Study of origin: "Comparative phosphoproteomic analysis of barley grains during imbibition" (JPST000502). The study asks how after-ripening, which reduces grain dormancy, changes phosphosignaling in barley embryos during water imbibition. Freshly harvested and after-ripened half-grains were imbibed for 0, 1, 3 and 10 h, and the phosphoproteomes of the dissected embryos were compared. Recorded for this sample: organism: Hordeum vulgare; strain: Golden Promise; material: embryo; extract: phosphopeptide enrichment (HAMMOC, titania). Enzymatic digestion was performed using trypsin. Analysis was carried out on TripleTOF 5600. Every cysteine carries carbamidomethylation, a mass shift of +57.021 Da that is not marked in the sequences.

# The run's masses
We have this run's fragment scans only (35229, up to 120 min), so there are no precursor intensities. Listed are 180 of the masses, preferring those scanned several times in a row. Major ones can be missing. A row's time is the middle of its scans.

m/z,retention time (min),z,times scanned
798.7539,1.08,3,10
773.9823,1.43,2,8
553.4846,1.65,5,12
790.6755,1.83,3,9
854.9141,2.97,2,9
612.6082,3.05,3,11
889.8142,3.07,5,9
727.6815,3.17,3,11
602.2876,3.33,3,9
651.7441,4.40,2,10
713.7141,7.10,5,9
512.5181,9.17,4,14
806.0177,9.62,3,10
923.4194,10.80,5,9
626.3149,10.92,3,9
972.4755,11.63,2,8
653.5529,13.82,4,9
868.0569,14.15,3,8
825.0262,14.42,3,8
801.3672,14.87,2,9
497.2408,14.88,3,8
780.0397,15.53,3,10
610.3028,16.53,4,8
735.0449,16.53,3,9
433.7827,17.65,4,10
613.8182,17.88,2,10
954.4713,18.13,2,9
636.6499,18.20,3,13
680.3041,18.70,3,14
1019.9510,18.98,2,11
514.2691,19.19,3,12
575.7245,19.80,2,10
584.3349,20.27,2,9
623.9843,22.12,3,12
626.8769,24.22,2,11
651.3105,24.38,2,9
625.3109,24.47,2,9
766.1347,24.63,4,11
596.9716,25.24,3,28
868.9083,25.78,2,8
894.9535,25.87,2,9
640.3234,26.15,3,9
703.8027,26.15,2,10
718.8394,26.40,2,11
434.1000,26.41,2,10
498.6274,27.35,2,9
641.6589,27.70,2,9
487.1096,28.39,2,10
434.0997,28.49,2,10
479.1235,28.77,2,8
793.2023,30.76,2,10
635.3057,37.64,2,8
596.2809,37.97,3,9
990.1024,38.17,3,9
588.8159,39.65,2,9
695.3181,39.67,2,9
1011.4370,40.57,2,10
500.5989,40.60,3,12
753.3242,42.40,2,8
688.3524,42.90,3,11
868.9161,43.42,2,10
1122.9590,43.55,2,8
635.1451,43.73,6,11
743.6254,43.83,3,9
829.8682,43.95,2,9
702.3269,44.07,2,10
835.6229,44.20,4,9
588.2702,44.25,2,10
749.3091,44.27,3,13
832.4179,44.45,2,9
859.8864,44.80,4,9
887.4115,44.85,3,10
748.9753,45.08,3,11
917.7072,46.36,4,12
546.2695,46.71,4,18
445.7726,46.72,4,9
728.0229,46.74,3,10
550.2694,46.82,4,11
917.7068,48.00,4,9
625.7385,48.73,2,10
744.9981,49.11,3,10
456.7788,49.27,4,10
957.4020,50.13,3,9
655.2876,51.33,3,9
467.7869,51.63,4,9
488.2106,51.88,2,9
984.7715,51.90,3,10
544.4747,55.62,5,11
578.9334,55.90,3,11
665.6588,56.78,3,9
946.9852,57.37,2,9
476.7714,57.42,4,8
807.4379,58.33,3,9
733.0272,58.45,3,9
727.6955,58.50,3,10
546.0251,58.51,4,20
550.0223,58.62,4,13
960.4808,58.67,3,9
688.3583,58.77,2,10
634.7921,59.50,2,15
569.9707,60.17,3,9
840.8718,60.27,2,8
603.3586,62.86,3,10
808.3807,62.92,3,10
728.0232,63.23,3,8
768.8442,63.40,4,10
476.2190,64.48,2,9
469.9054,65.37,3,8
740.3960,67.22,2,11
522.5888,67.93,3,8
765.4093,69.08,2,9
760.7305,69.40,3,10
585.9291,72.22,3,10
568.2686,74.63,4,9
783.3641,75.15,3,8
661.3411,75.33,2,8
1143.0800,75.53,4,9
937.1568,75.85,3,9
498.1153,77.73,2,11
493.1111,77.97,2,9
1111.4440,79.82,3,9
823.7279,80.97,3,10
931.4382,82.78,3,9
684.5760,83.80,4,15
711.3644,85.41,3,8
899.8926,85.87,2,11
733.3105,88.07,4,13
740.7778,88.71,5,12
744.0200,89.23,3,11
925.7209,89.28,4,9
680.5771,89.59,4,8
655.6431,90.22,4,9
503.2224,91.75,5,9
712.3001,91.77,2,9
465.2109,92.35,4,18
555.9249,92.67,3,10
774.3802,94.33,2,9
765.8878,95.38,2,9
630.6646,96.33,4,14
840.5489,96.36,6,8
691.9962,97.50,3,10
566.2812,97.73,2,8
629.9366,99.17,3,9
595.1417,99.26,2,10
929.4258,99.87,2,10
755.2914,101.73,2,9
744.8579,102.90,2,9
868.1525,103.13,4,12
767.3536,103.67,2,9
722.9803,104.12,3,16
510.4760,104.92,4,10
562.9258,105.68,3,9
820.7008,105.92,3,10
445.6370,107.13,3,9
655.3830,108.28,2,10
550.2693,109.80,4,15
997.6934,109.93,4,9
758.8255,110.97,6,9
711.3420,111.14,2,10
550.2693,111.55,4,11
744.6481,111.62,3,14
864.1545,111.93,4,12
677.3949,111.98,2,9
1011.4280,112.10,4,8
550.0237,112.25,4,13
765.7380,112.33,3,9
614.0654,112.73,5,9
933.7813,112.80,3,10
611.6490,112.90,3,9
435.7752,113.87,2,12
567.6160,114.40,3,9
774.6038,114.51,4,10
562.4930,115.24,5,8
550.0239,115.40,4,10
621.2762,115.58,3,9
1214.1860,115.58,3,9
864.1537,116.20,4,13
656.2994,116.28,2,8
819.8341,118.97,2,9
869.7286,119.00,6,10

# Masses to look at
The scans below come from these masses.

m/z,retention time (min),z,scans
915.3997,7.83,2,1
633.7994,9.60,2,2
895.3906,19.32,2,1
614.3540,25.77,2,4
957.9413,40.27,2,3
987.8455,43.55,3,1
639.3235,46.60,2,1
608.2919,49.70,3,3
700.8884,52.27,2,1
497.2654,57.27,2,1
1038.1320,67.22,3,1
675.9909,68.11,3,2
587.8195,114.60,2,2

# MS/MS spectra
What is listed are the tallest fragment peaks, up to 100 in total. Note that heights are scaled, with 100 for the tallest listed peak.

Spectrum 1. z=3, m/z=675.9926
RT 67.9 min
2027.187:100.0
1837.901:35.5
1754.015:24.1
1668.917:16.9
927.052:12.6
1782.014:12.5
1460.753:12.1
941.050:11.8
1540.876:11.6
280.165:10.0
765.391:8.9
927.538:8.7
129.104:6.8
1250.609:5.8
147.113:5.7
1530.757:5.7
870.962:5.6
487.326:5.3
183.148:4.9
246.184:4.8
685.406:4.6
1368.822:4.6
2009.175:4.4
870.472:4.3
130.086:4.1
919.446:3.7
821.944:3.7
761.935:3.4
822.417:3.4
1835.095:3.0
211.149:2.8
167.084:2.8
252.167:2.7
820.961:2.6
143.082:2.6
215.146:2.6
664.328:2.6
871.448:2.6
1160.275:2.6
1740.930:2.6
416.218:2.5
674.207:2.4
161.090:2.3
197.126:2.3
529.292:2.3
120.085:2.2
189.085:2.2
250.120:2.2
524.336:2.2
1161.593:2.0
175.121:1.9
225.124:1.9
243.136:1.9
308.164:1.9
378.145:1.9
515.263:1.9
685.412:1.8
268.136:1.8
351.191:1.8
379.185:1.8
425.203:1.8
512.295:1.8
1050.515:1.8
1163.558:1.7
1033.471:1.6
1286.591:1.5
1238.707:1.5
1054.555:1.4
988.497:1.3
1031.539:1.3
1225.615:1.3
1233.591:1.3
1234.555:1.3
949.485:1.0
Peptide call: STPLS(+79.97)PLAESYDGSPLRR [0.90]
Assigned peaks: 161.090 = a2 | 175.121 = y1 | 189.085 = b2 | 378.145 = int. PLS(+79.97) | 524.336 = y4-NH3 | 685.412 = y6 | 765.391 = y14-H3PO4 2+ | 821.944 = y15-H3PO4 2+ | 870.472 = y16-H3PO4 2+ | 919.446 = y16 2+ | 1050.515 = y9 | 1233.591 = y11-NH3 | 1250.609 = y11 | 1460.753 = y13 | 1837.901 = y16

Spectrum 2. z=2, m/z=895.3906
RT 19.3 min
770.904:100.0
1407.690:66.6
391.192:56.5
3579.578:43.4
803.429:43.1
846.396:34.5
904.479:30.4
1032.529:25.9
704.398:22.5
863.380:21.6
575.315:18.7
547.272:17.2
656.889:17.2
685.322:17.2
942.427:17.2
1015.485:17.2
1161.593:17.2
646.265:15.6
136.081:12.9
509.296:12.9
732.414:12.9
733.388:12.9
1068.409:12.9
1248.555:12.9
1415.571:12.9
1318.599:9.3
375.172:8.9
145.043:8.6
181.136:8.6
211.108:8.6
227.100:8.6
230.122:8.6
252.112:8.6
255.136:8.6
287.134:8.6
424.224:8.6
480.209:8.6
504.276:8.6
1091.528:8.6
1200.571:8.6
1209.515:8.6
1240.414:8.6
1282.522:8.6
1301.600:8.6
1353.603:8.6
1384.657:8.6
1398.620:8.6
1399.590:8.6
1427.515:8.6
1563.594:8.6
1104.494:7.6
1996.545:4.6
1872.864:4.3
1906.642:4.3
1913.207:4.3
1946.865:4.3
Peptide call: LNM(+15.99)SS(+79.97)EQTVEAISER [0.50]; else LNM(+15.99)S(+79.97)SEQTVEAISER [0.50]
Assigned peaks, taking the likeliest candidate: 211.108 = b2-NH3 | 287.134 = y2-NH3 | 375.172 = b3 | 391.192 = y3 | 504.276 = y4 | 575.315 = y5 | 803.429 = y7 | 846.396 = parent-H3PO4 2+ | 904.479 = y8 | 1032.529 = y9 | 1068.409 = b9-H2O | 1161.593 = y10 | 1301.600 = b12-H3PO4 | 1399.590 = b12

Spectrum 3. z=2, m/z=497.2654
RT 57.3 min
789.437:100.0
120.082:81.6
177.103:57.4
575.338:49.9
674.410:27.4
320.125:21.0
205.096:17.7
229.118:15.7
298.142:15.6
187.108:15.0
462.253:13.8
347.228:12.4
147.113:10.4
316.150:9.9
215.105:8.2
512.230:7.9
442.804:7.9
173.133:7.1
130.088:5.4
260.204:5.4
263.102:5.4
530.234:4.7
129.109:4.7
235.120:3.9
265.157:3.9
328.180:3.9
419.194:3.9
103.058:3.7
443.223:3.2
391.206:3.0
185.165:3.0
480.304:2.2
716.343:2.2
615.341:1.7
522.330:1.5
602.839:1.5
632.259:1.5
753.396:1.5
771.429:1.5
Peptide call: GFDVIDSIK [0.99]
Assigned peaks: 120.082 = imm F | 130.088 = y1-NH3 | 147.113 = y1 | 177.103 = a2 | 187.108 = int. DV-CO | 205.096 = b2 | 215.105 = int. DV | 229.118 = int. ID | 263.102 = int. FD | 298.142 = int. IDS-H2O | 316.150 = int. IDS | 320.125 = b3 | 347.228 = y3 | 419.194 = b4 | 462.253 = y4 | 575.338 = y5 | 674.410 = y6 | 771.429 = y7-H2O | 789.437 = y7

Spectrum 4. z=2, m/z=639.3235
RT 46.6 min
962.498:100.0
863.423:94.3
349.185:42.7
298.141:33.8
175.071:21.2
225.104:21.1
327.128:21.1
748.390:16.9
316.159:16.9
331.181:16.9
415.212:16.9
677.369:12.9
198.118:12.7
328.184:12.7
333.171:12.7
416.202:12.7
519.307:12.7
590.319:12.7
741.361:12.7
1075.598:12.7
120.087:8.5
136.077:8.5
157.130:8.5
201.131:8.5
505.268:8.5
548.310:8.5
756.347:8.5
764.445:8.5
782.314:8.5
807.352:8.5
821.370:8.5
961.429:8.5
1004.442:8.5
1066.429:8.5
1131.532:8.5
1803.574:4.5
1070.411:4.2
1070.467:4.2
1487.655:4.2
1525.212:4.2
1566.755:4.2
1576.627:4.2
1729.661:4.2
Peptide call: DSIVDASAAVW(+15.99)K [0.90]
Assigned peaks: 175.071 = a2 | 298.141 = b3-H2O | 328.184 = int. IVD | 349.185 = y2 | 415.212 = b4 | 590.319 = y5 | 677.369 = y6 | 748.390 = y7 | 863.423 = y8 | 962.498 = y9 | 1075.598 = y10 | 1131.532 = b11

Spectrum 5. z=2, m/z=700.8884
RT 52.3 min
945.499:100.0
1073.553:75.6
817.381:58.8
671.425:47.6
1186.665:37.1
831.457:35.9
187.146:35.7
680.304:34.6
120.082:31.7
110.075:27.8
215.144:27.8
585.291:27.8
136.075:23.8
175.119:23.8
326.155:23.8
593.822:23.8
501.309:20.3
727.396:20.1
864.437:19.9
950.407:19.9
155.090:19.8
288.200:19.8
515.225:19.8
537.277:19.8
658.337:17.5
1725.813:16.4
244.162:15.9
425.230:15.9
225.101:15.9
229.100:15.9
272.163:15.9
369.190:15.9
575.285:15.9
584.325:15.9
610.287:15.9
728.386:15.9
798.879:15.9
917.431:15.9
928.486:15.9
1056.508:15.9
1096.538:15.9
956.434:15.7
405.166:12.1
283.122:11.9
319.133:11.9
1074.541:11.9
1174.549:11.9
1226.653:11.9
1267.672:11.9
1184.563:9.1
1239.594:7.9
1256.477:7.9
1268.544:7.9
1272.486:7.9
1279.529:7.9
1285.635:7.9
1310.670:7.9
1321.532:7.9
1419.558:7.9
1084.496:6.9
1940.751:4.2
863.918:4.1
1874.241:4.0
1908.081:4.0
Peptide call: TLLQNCGLNVIR [0.99]
Assigned peaks: 175.119 = y1 | 187.146 = a2 | 288.200 = y2 | 501.309 = y4 | 537.277 = y9 2+ | 593.822 = y10 2+ | 671.425 = y6 | 831.457 = y7 | 945.499 = y8 | 1056.508 = y9-NH3 | 1073.553 = y9 | 1096.538 = b10-NH3 | 1226.653 = b11

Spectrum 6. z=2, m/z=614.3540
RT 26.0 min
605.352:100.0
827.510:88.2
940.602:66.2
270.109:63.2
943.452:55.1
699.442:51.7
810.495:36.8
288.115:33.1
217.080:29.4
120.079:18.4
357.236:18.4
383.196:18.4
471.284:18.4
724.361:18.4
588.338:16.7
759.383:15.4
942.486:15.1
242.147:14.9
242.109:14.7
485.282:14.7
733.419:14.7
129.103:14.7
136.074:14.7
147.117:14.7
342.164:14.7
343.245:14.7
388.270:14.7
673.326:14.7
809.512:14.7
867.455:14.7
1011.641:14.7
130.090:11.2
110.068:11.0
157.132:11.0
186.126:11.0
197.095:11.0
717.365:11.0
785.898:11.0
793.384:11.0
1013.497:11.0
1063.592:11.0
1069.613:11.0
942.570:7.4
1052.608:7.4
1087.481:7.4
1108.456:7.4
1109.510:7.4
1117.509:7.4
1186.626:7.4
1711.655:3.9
Peptide call: not identified

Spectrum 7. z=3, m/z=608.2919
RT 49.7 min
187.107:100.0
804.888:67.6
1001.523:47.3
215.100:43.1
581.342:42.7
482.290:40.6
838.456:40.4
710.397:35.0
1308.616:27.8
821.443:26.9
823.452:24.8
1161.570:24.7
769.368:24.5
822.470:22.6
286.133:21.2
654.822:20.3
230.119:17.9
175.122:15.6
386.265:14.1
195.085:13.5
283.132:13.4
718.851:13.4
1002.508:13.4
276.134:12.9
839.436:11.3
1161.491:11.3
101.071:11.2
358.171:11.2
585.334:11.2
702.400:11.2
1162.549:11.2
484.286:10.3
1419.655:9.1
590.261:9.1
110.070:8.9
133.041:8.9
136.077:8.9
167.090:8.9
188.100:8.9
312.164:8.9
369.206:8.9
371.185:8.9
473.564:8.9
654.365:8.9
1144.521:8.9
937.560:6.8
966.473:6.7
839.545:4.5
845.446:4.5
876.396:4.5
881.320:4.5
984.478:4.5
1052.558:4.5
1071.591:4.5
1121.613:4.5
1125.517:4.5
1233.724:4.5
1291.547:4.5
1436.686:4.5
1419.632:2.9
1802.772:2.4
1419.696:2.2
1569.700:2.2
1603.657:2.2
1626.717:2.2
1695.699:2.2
Peptide call: DVATQFCYQEVGHLR [0.99]
Assigned peaks: 101.071 = imm Q | 110.070 = imm H | 136.077 = imm Y | 175.122 = y1 | 187.107 = a2 | 215.100 = b2 | 276.134 = int. QF | 482.290 = y4 | 581.342 = y5 | 654.822 = y10 2+ | 710.397 = y6 | 718.851 = y11 2+ | 769.368 = y12 2+ | 804.888 = y13 2+ | 821.443 = y7-NH3 | 838.456 = y7 | 984.478 = y8-NH3 | 1001.523 = y8 | 1144.521 = y9-NH3 | 1161.570 = y9 | 1308.616 = y10 | 1419.655 = y11-NH3 | 1436.686 = y11

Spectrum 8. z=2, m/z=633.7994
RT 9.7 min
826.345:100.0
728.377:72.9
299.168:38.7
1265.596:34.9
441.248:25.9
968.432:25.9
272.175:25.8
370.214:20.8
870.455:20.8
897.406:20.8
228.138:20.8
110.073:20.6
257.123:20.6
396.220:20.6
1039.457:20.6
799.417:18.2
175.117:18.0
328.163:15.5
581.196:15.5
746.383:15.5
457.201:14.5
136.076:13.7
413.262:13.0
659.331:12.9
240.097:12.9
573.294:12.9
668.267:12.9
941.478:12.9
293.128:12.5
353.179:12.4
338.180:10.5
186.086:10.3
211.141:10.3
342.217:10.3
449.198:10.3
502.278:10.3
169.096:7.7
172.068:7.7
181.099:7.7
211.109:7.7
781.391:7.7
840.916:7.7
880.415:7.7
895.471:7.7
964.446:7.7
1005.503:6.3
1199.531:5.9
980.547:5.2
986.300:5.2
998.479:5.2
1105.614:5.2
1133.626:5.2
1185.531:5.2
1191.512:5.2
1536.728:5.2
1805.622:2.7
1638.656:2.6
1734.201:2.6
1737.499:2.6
Peptide call: LNAAAPEFT(+79.97)PR [0.99]
Assigned peaks: 169.096 = int. AP | 175.117 = y1 | 186.086 = int. NA | 211.109 = b2-NH3 | 228.138 = b2 | 272.175 = y2 | 299.168 = b3 | 328.163 = int. NAAA | 342.217 = a4 | 353.179 = b4-NH3 | 370.214 = b4 | 441.248 = b5 | 449.198 = y7 2+ | 502.278 = y4-H3PO4 | 728.377 = y6-H3PO4 | 799.417 = y7-H3PO4 | 826.345 = y6 | 870.455 = y8-H3PO4 | 941.478 = y9-H3PO4 | 968.432 = y8 | 1039.457 = y9

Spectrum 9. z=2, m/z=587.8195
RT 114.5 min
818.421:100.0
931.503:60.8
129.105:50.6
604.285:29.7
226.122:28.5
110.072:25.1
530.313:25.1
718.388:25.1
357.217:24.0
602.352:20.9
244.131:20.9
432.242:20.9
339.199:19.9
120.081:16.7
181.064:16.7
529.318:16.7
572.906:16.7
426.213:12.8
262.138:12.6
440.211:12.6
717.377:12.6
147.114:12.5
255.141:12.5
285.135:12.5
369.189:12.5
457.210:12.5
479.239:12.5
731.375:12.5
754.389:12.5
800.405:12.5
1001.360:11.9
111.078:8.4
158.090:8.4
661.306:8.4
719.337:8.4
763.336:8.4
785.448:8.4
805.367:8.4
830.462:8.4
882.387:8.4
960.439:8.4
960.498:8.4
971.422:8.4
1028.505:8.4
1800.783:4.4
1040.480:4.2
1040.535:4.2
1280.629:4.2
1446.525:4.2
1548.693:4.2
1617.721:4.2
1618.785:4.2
Peptide call: DKISEGLGLDK [0.99]
Assigned peaks: 147.114 = y1 | 226.122 = b2-H2O | 244.131 = b2 | 262.138 = y2 | 339.199 = b3-H2O | 357.217 = b3 | 432.242 = y4 | 530.313 = y10 2+ | 602.352 = y6 | 800.405 = b8 | 818.421 = y8 | 931.503 = y9

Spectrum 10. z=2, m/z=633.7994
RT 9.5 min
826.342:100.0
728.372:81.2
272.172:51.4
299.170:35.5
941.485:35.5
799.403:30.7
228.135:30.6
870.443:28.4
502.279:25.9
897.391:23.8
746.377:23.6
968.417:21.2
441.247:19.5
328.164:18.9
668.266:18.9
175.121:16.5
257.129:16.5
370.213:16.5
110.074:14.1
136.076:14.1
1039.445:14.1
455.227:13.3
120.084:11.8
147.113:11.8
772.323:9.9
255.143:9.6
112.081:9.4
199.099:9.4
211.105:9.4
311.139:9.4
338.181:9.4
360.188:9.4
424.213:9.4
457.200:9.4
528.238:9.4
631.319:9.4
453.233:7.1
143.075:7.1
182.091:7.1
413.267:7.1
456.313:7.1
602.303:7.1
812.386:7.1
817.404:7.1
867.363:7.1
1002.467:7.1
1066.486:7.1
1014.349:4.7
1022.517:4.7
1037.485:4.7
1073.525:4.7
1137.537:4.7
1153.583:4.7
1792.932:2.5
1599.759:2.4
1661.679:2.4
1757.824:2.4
The same precursor as scan 8 and at about the same time. The peaks in common include that scan's b3, b4, b5, y1, y2, y6, y8 and y9.
Peptide call: LNAAAPEFT(+79.97)PR [0.99]
Assigned peaks: 175.121 = y1 | 211.105 = b2-NH3 | 228.135 = b2 | 255.143 = y2-NH3 | 272.172 = y2 | 299.170 = b3 | 328.164 = int. NAAA | 370.213 = b4 | 424.213 = b5-NH3 | 441.247 = b5 | 502.279 = y4-H3PO4 | 631.319 = y5-H3PO4 | 728.372 = y6-H3PO4 | 799.403 = y7-H3PO4 | 826.342 = y6 | 870.443 = y8-H3PO4 | 897.391 = y7 | 941.485 = y9-H3PO4 | 968.417 = y8 | 1039.445 = y9

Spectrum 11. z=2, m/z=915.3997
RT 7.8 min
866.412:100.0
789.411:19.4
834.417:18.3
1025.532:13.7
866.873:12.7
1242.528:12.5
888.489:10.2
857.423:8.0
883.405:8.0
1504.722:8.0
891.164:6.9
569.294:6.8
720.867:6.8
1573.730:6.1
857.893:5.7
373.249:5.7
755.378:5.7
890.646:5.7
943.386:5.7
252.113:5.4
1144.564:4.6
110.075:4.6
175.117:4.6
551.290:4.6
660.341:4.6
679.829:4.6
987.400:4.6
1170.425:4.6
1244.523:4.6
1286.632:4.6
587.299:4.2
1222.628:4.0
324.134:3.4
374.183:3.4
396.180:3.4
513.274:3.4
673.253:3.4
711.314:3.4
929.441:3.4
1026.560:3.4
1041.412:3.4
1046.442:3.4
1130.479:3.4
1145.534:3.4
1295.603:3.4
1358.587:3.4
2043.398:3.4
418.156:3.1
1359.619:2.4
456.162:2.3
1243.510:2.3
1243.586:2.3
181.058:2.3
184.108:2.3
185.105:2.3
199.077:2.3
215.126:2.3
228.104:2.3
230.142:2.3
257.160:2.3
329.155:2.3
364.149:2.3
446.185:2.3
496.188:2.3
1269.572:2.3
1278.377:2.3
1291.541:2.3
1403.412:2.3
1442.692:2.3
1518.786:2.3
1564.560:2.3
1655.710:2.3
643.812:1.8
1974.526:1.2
Peptide call: SAS(+79.97)FANM(+15.99)HVEATDVVR [0.50]; else S(+79.97)ASFANM(+15.99)HVEATDVVR [0.45]
Assigned peaks, taking the likeliest candidate: 175.117 = y1 | 257.160 = y2-NH3 | 373.249 = y3 | 513.274 = y9 2+ | 643.812 = y11 2+ | 789.411 = y7 | 866.412 = parent-H3PO4 2+ | 883.405 = parent-CH4SO 2+ | 888.489 = y8 | 1025.532 = y9 | 1170.425 = b10 | 1244.523 = b12-H3PO4 | 1269.572 = y11-NH3 | 1286.632 = y11 | 1504.722 = y13 | 1573.730 = y14-H3PO4 | 1655.710 = b15

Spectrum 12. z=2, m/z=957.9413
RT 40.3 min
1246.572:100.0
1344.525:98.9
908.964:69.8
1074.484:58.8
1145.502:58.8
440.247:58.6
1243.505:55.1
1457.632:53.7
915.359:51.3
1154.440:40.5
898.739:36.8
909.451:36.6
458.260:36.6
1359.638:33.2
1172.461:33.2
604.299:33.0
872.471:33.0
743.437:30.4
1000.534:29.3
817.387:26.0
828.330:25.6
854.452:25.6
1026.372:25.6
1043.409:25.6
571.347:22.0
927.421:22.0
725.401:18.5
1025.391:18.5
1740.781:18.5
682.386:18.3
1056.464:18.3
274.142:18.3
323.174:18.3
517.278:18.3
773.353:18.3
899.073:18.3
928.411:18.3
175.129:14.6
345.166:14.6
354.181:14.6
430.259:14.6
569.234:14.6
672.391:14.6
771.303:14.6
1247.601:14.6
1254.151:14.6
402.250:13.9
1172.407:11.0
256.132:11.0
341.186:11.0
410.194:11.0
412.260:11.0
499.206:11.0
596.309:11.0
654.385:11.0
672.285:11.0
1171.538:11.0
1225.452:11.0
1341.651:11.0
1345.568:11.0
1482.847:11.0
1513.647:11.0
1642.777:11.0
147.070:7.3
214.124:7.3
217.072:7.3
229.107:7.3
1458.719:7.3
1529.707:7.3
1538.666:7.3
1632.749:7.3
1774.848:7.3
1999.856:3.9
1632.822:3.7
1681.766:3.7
Peptide call: ALSSVLTAEQSGS(+79.97)SDNLR [0.80]; else ALSSVLTAEQSGSS(+79.97)DNLR [0.15]
Assigned peaks, taking the likeliest candidate: 256.132 = int. SSV-H2O | 274.142 = int. SSV | 341.186 = b4-H2O | 402.250 = y3 | 440.247 = b5-H2O | 458.260 = b5 | 517.278 = y4 | 571.347 = b6 | 604.299 = y5 | 654.385 = b7-H2O | 672.391 = b7 | 743.437 = b8 | 771.303 = y6 | 817.387 = y8-H3PO4 | 828.330 = y7 | 854.452 = b9-H2O | 872.471 = b9 | 908.964 = parent-H3PO4 2+ | 915.359 = y8 | 1000.534 = b10 | 1025.391 = y9-H2O | 1026.372 = y9-NH3 | 1043.409 = y9 | 1074.484 = y10-H3PO4 | 1145.502 = y11-H3PO4 | 1154.440 = y10-H2O | 1172.461 = y10 | 1243.505 = y11 | 1246.572 = y12-H3PO4 | 1344.525 = y12 | 1359.638 = y13-H3PO4 | 1457.632 = y13 | 1458.719 = y14-H3PO4 | 1513.647 = b15 | 1529.707 = b16-H3PO4 | 1538.666 = y14-H2O | 1642.777 = b17-H3PO4 | 1740.781 = b17

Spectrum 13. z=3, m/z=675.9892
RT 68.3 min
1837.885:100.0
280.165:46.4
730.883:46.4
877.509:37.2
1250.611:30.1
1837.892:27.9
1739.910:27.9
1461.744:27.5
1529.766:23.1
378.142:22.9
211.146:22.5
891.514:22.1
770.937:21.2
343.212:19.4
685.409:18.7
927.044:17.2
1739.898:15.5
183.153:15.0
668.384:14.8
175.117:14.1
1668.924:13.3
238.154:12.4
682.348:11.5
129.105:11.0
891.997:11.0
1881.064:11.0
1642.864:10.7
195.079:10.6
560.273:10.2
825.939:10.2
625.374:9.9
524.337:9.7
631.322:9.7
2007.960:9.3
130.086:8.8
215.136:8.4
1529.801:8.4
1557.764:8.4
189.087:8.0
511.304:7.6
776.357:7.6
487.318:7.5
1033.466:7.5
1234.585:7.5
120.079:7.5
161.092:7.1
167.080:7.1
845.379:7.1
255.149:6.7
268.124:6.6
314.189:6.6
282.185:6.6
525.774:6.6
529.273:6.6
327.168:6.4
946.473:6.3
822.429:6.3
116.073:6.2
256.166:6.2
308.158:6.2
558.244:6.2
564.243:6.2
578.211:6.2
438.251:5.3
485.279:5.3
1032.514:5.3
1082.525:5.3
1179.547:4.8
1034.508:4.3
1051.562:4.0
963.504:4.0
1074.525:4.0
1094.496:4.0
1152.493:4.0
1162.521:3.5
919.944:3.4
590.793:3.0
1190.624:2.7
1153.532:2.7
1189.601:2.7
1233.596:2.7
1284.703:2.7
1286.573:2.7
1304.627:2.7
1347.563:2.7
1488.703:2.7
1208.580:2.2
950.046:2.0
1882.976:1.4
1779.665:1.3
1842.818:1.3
Same precursor as scan 1 and at about the same time. The peaks in common include that scan's b2, y1, y6, y11 and y16.
Peptide call: STPLS(+79.97)PLAESYDGSPLRR [0.85]
Assigned peaks: 161.092 = a2 | 175.117 = y1 | 189.087 = b2 | 268.124 = b3-H2O | 314.189 = y2-NH3 | 343.212 = y6 2+ | 378.142 = int. PLS(+79.97) | 524.337 = y4-NH3 | 525.774 = y9 2+ | 668.384 = y6-NH3 | 682.348 = y12 2+ | 685.409 = y6 | 730.883 = y13 2+ | 776.357 = b7 | 946.473 = y8-NH3 | 963.504 = y8 | 1032.514 = y9-H2O | 1233.596 = y11-NH3 | 1250.611 = y11 | 1529.766 = y14-H3PO4 | 1642.864 = y15-H3PO4 | 1739.910 = y16-H3PO4 | 1837.885 = y16

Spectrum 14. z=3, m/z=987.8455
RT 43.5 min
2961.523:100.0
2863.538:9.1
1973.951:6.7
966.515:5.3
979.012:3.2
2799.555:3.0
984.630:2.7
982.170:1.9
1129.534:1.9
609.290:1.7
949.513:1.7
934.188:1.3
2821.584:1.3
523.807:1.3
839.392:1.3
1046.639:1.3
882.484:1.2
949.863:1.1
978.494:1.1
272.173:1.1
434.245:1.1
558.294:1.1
Peptide call: (+42.01)-M(+15.99)RPPS(+79.97)PTRPLAFPTLDSLAAYLRPR [0.50]
Assigned peaks: 272.173 = y2 | 523.807 = y9 2+ | 609.290 = b5-H3PO4 | 966.515 = parent-CH4SO 3+ | 982.170 = parent-NH3 3+ | 1129.534 = b20 2+ | 2961.523 = parent

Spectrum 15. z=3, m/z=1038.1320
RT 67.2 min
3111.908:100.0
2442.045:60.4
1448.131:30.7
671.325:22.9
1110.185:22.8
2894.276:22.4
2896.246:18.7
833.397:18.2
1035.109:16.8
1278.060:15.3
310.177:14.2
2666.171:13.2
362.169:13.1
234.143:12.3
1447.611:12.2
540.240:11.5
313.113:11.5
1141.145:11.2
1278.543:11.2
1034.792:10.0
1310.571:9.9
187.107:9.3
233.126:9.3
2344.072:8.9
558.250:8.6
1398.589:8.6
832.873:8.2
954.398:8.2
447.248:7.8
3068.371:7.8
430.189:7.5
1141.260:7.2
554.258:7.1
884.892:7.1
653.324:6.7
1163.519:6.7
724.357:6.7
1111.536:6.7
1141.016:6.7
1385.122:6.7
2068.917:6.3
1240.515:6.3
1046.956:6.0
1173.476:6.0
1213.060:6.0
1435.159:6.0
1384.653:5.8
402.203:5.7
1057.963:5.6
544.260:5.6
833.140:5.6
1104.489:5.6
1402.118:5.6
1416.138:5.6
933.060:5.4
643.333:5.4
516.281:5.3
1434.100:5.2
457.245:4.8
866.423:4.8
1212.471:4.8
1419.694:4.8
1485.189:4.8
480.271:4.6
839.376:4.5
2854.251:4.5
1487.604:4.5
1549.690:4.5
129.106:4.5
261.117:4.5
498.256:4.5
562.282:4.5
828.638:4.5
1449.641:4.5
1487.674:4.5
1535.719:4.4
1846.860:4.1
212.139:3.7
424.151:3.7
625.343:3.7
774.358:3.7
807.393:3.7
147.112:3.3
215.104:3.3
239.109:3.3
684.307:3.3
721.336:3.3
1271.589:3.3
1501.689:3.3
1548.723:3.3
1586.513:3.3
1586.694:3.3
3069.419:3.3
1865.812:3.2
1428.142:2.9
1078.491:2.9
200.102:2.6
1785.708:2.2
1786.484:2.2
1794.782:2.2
Peptide call: AGDSVQLPTETS(+79.97)PYVQYNKDDGLEDYK [0.70]; else AGDSVQLPTET(+79.97)SPYVQYNKDDGLEDYK [0.10]; else AGDSVQLPTETSPY(+79.97)VQYNKDDGLEDYK [0.05]
Assigned peaks, taking the likeliest candidate: 147.112 = y1 | 310.177 = y2 | 313.113 = b4-H2O | 430.189 = b5 | 540.240 = b6-H2O | 558.250 = b6 | 653.324 = b7-H2O | 671.325 = b7 | 724.357 = y6 | 839.376 = y7 | 954.398 = y8 | 1057.963 = y17 2+ | 1278.060 = y21 2+ | 1402.118 = b25 2+ | 1435.159 = y24 2+ | 1487.674 = y12 | 1846.860 = y15 | 2344.072 = y20-H3PO4 | 2442.045 = y20 | 2666.171 = y22-NH3

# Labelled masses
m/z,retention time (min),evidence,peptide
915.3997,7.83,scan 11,SAS(+79.97)FANM(+15.99)HVEATDVVR (site uncertain)
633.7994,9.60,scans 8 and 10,LNAAAPEFT(+79.97)PR
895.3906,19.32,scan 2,LNM(+15.99)SS(+79.97)EQTVEAISER (site uncertain)
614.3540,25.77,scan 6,unlabelled
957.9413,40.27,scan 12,ALSSVLTAEQSGS(+79.97)SDNLR (site uncertain)
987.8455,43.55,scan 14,(+42.01)-M(+15.99)RPPS(+79.97)PTRPLAFPTLDSLAAYLRPR (uncertain)
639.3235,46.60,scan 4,DSIVDASAAVW(+15.99)K
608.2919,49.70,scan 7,DVATQFCYQEVGHLR
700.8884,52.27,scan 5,TLLQNCGLNVIR
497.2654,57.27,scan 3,GFDVIDSIK
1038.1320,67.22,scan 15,AGDSVQLPTETS(+79.97)PYVQYNKDDGLEDYK (site uncertain)
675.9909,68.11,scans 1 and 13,STPLS(+79.97)PLAESYDGSPLRR
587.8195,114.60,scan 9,DKISEGLGLDK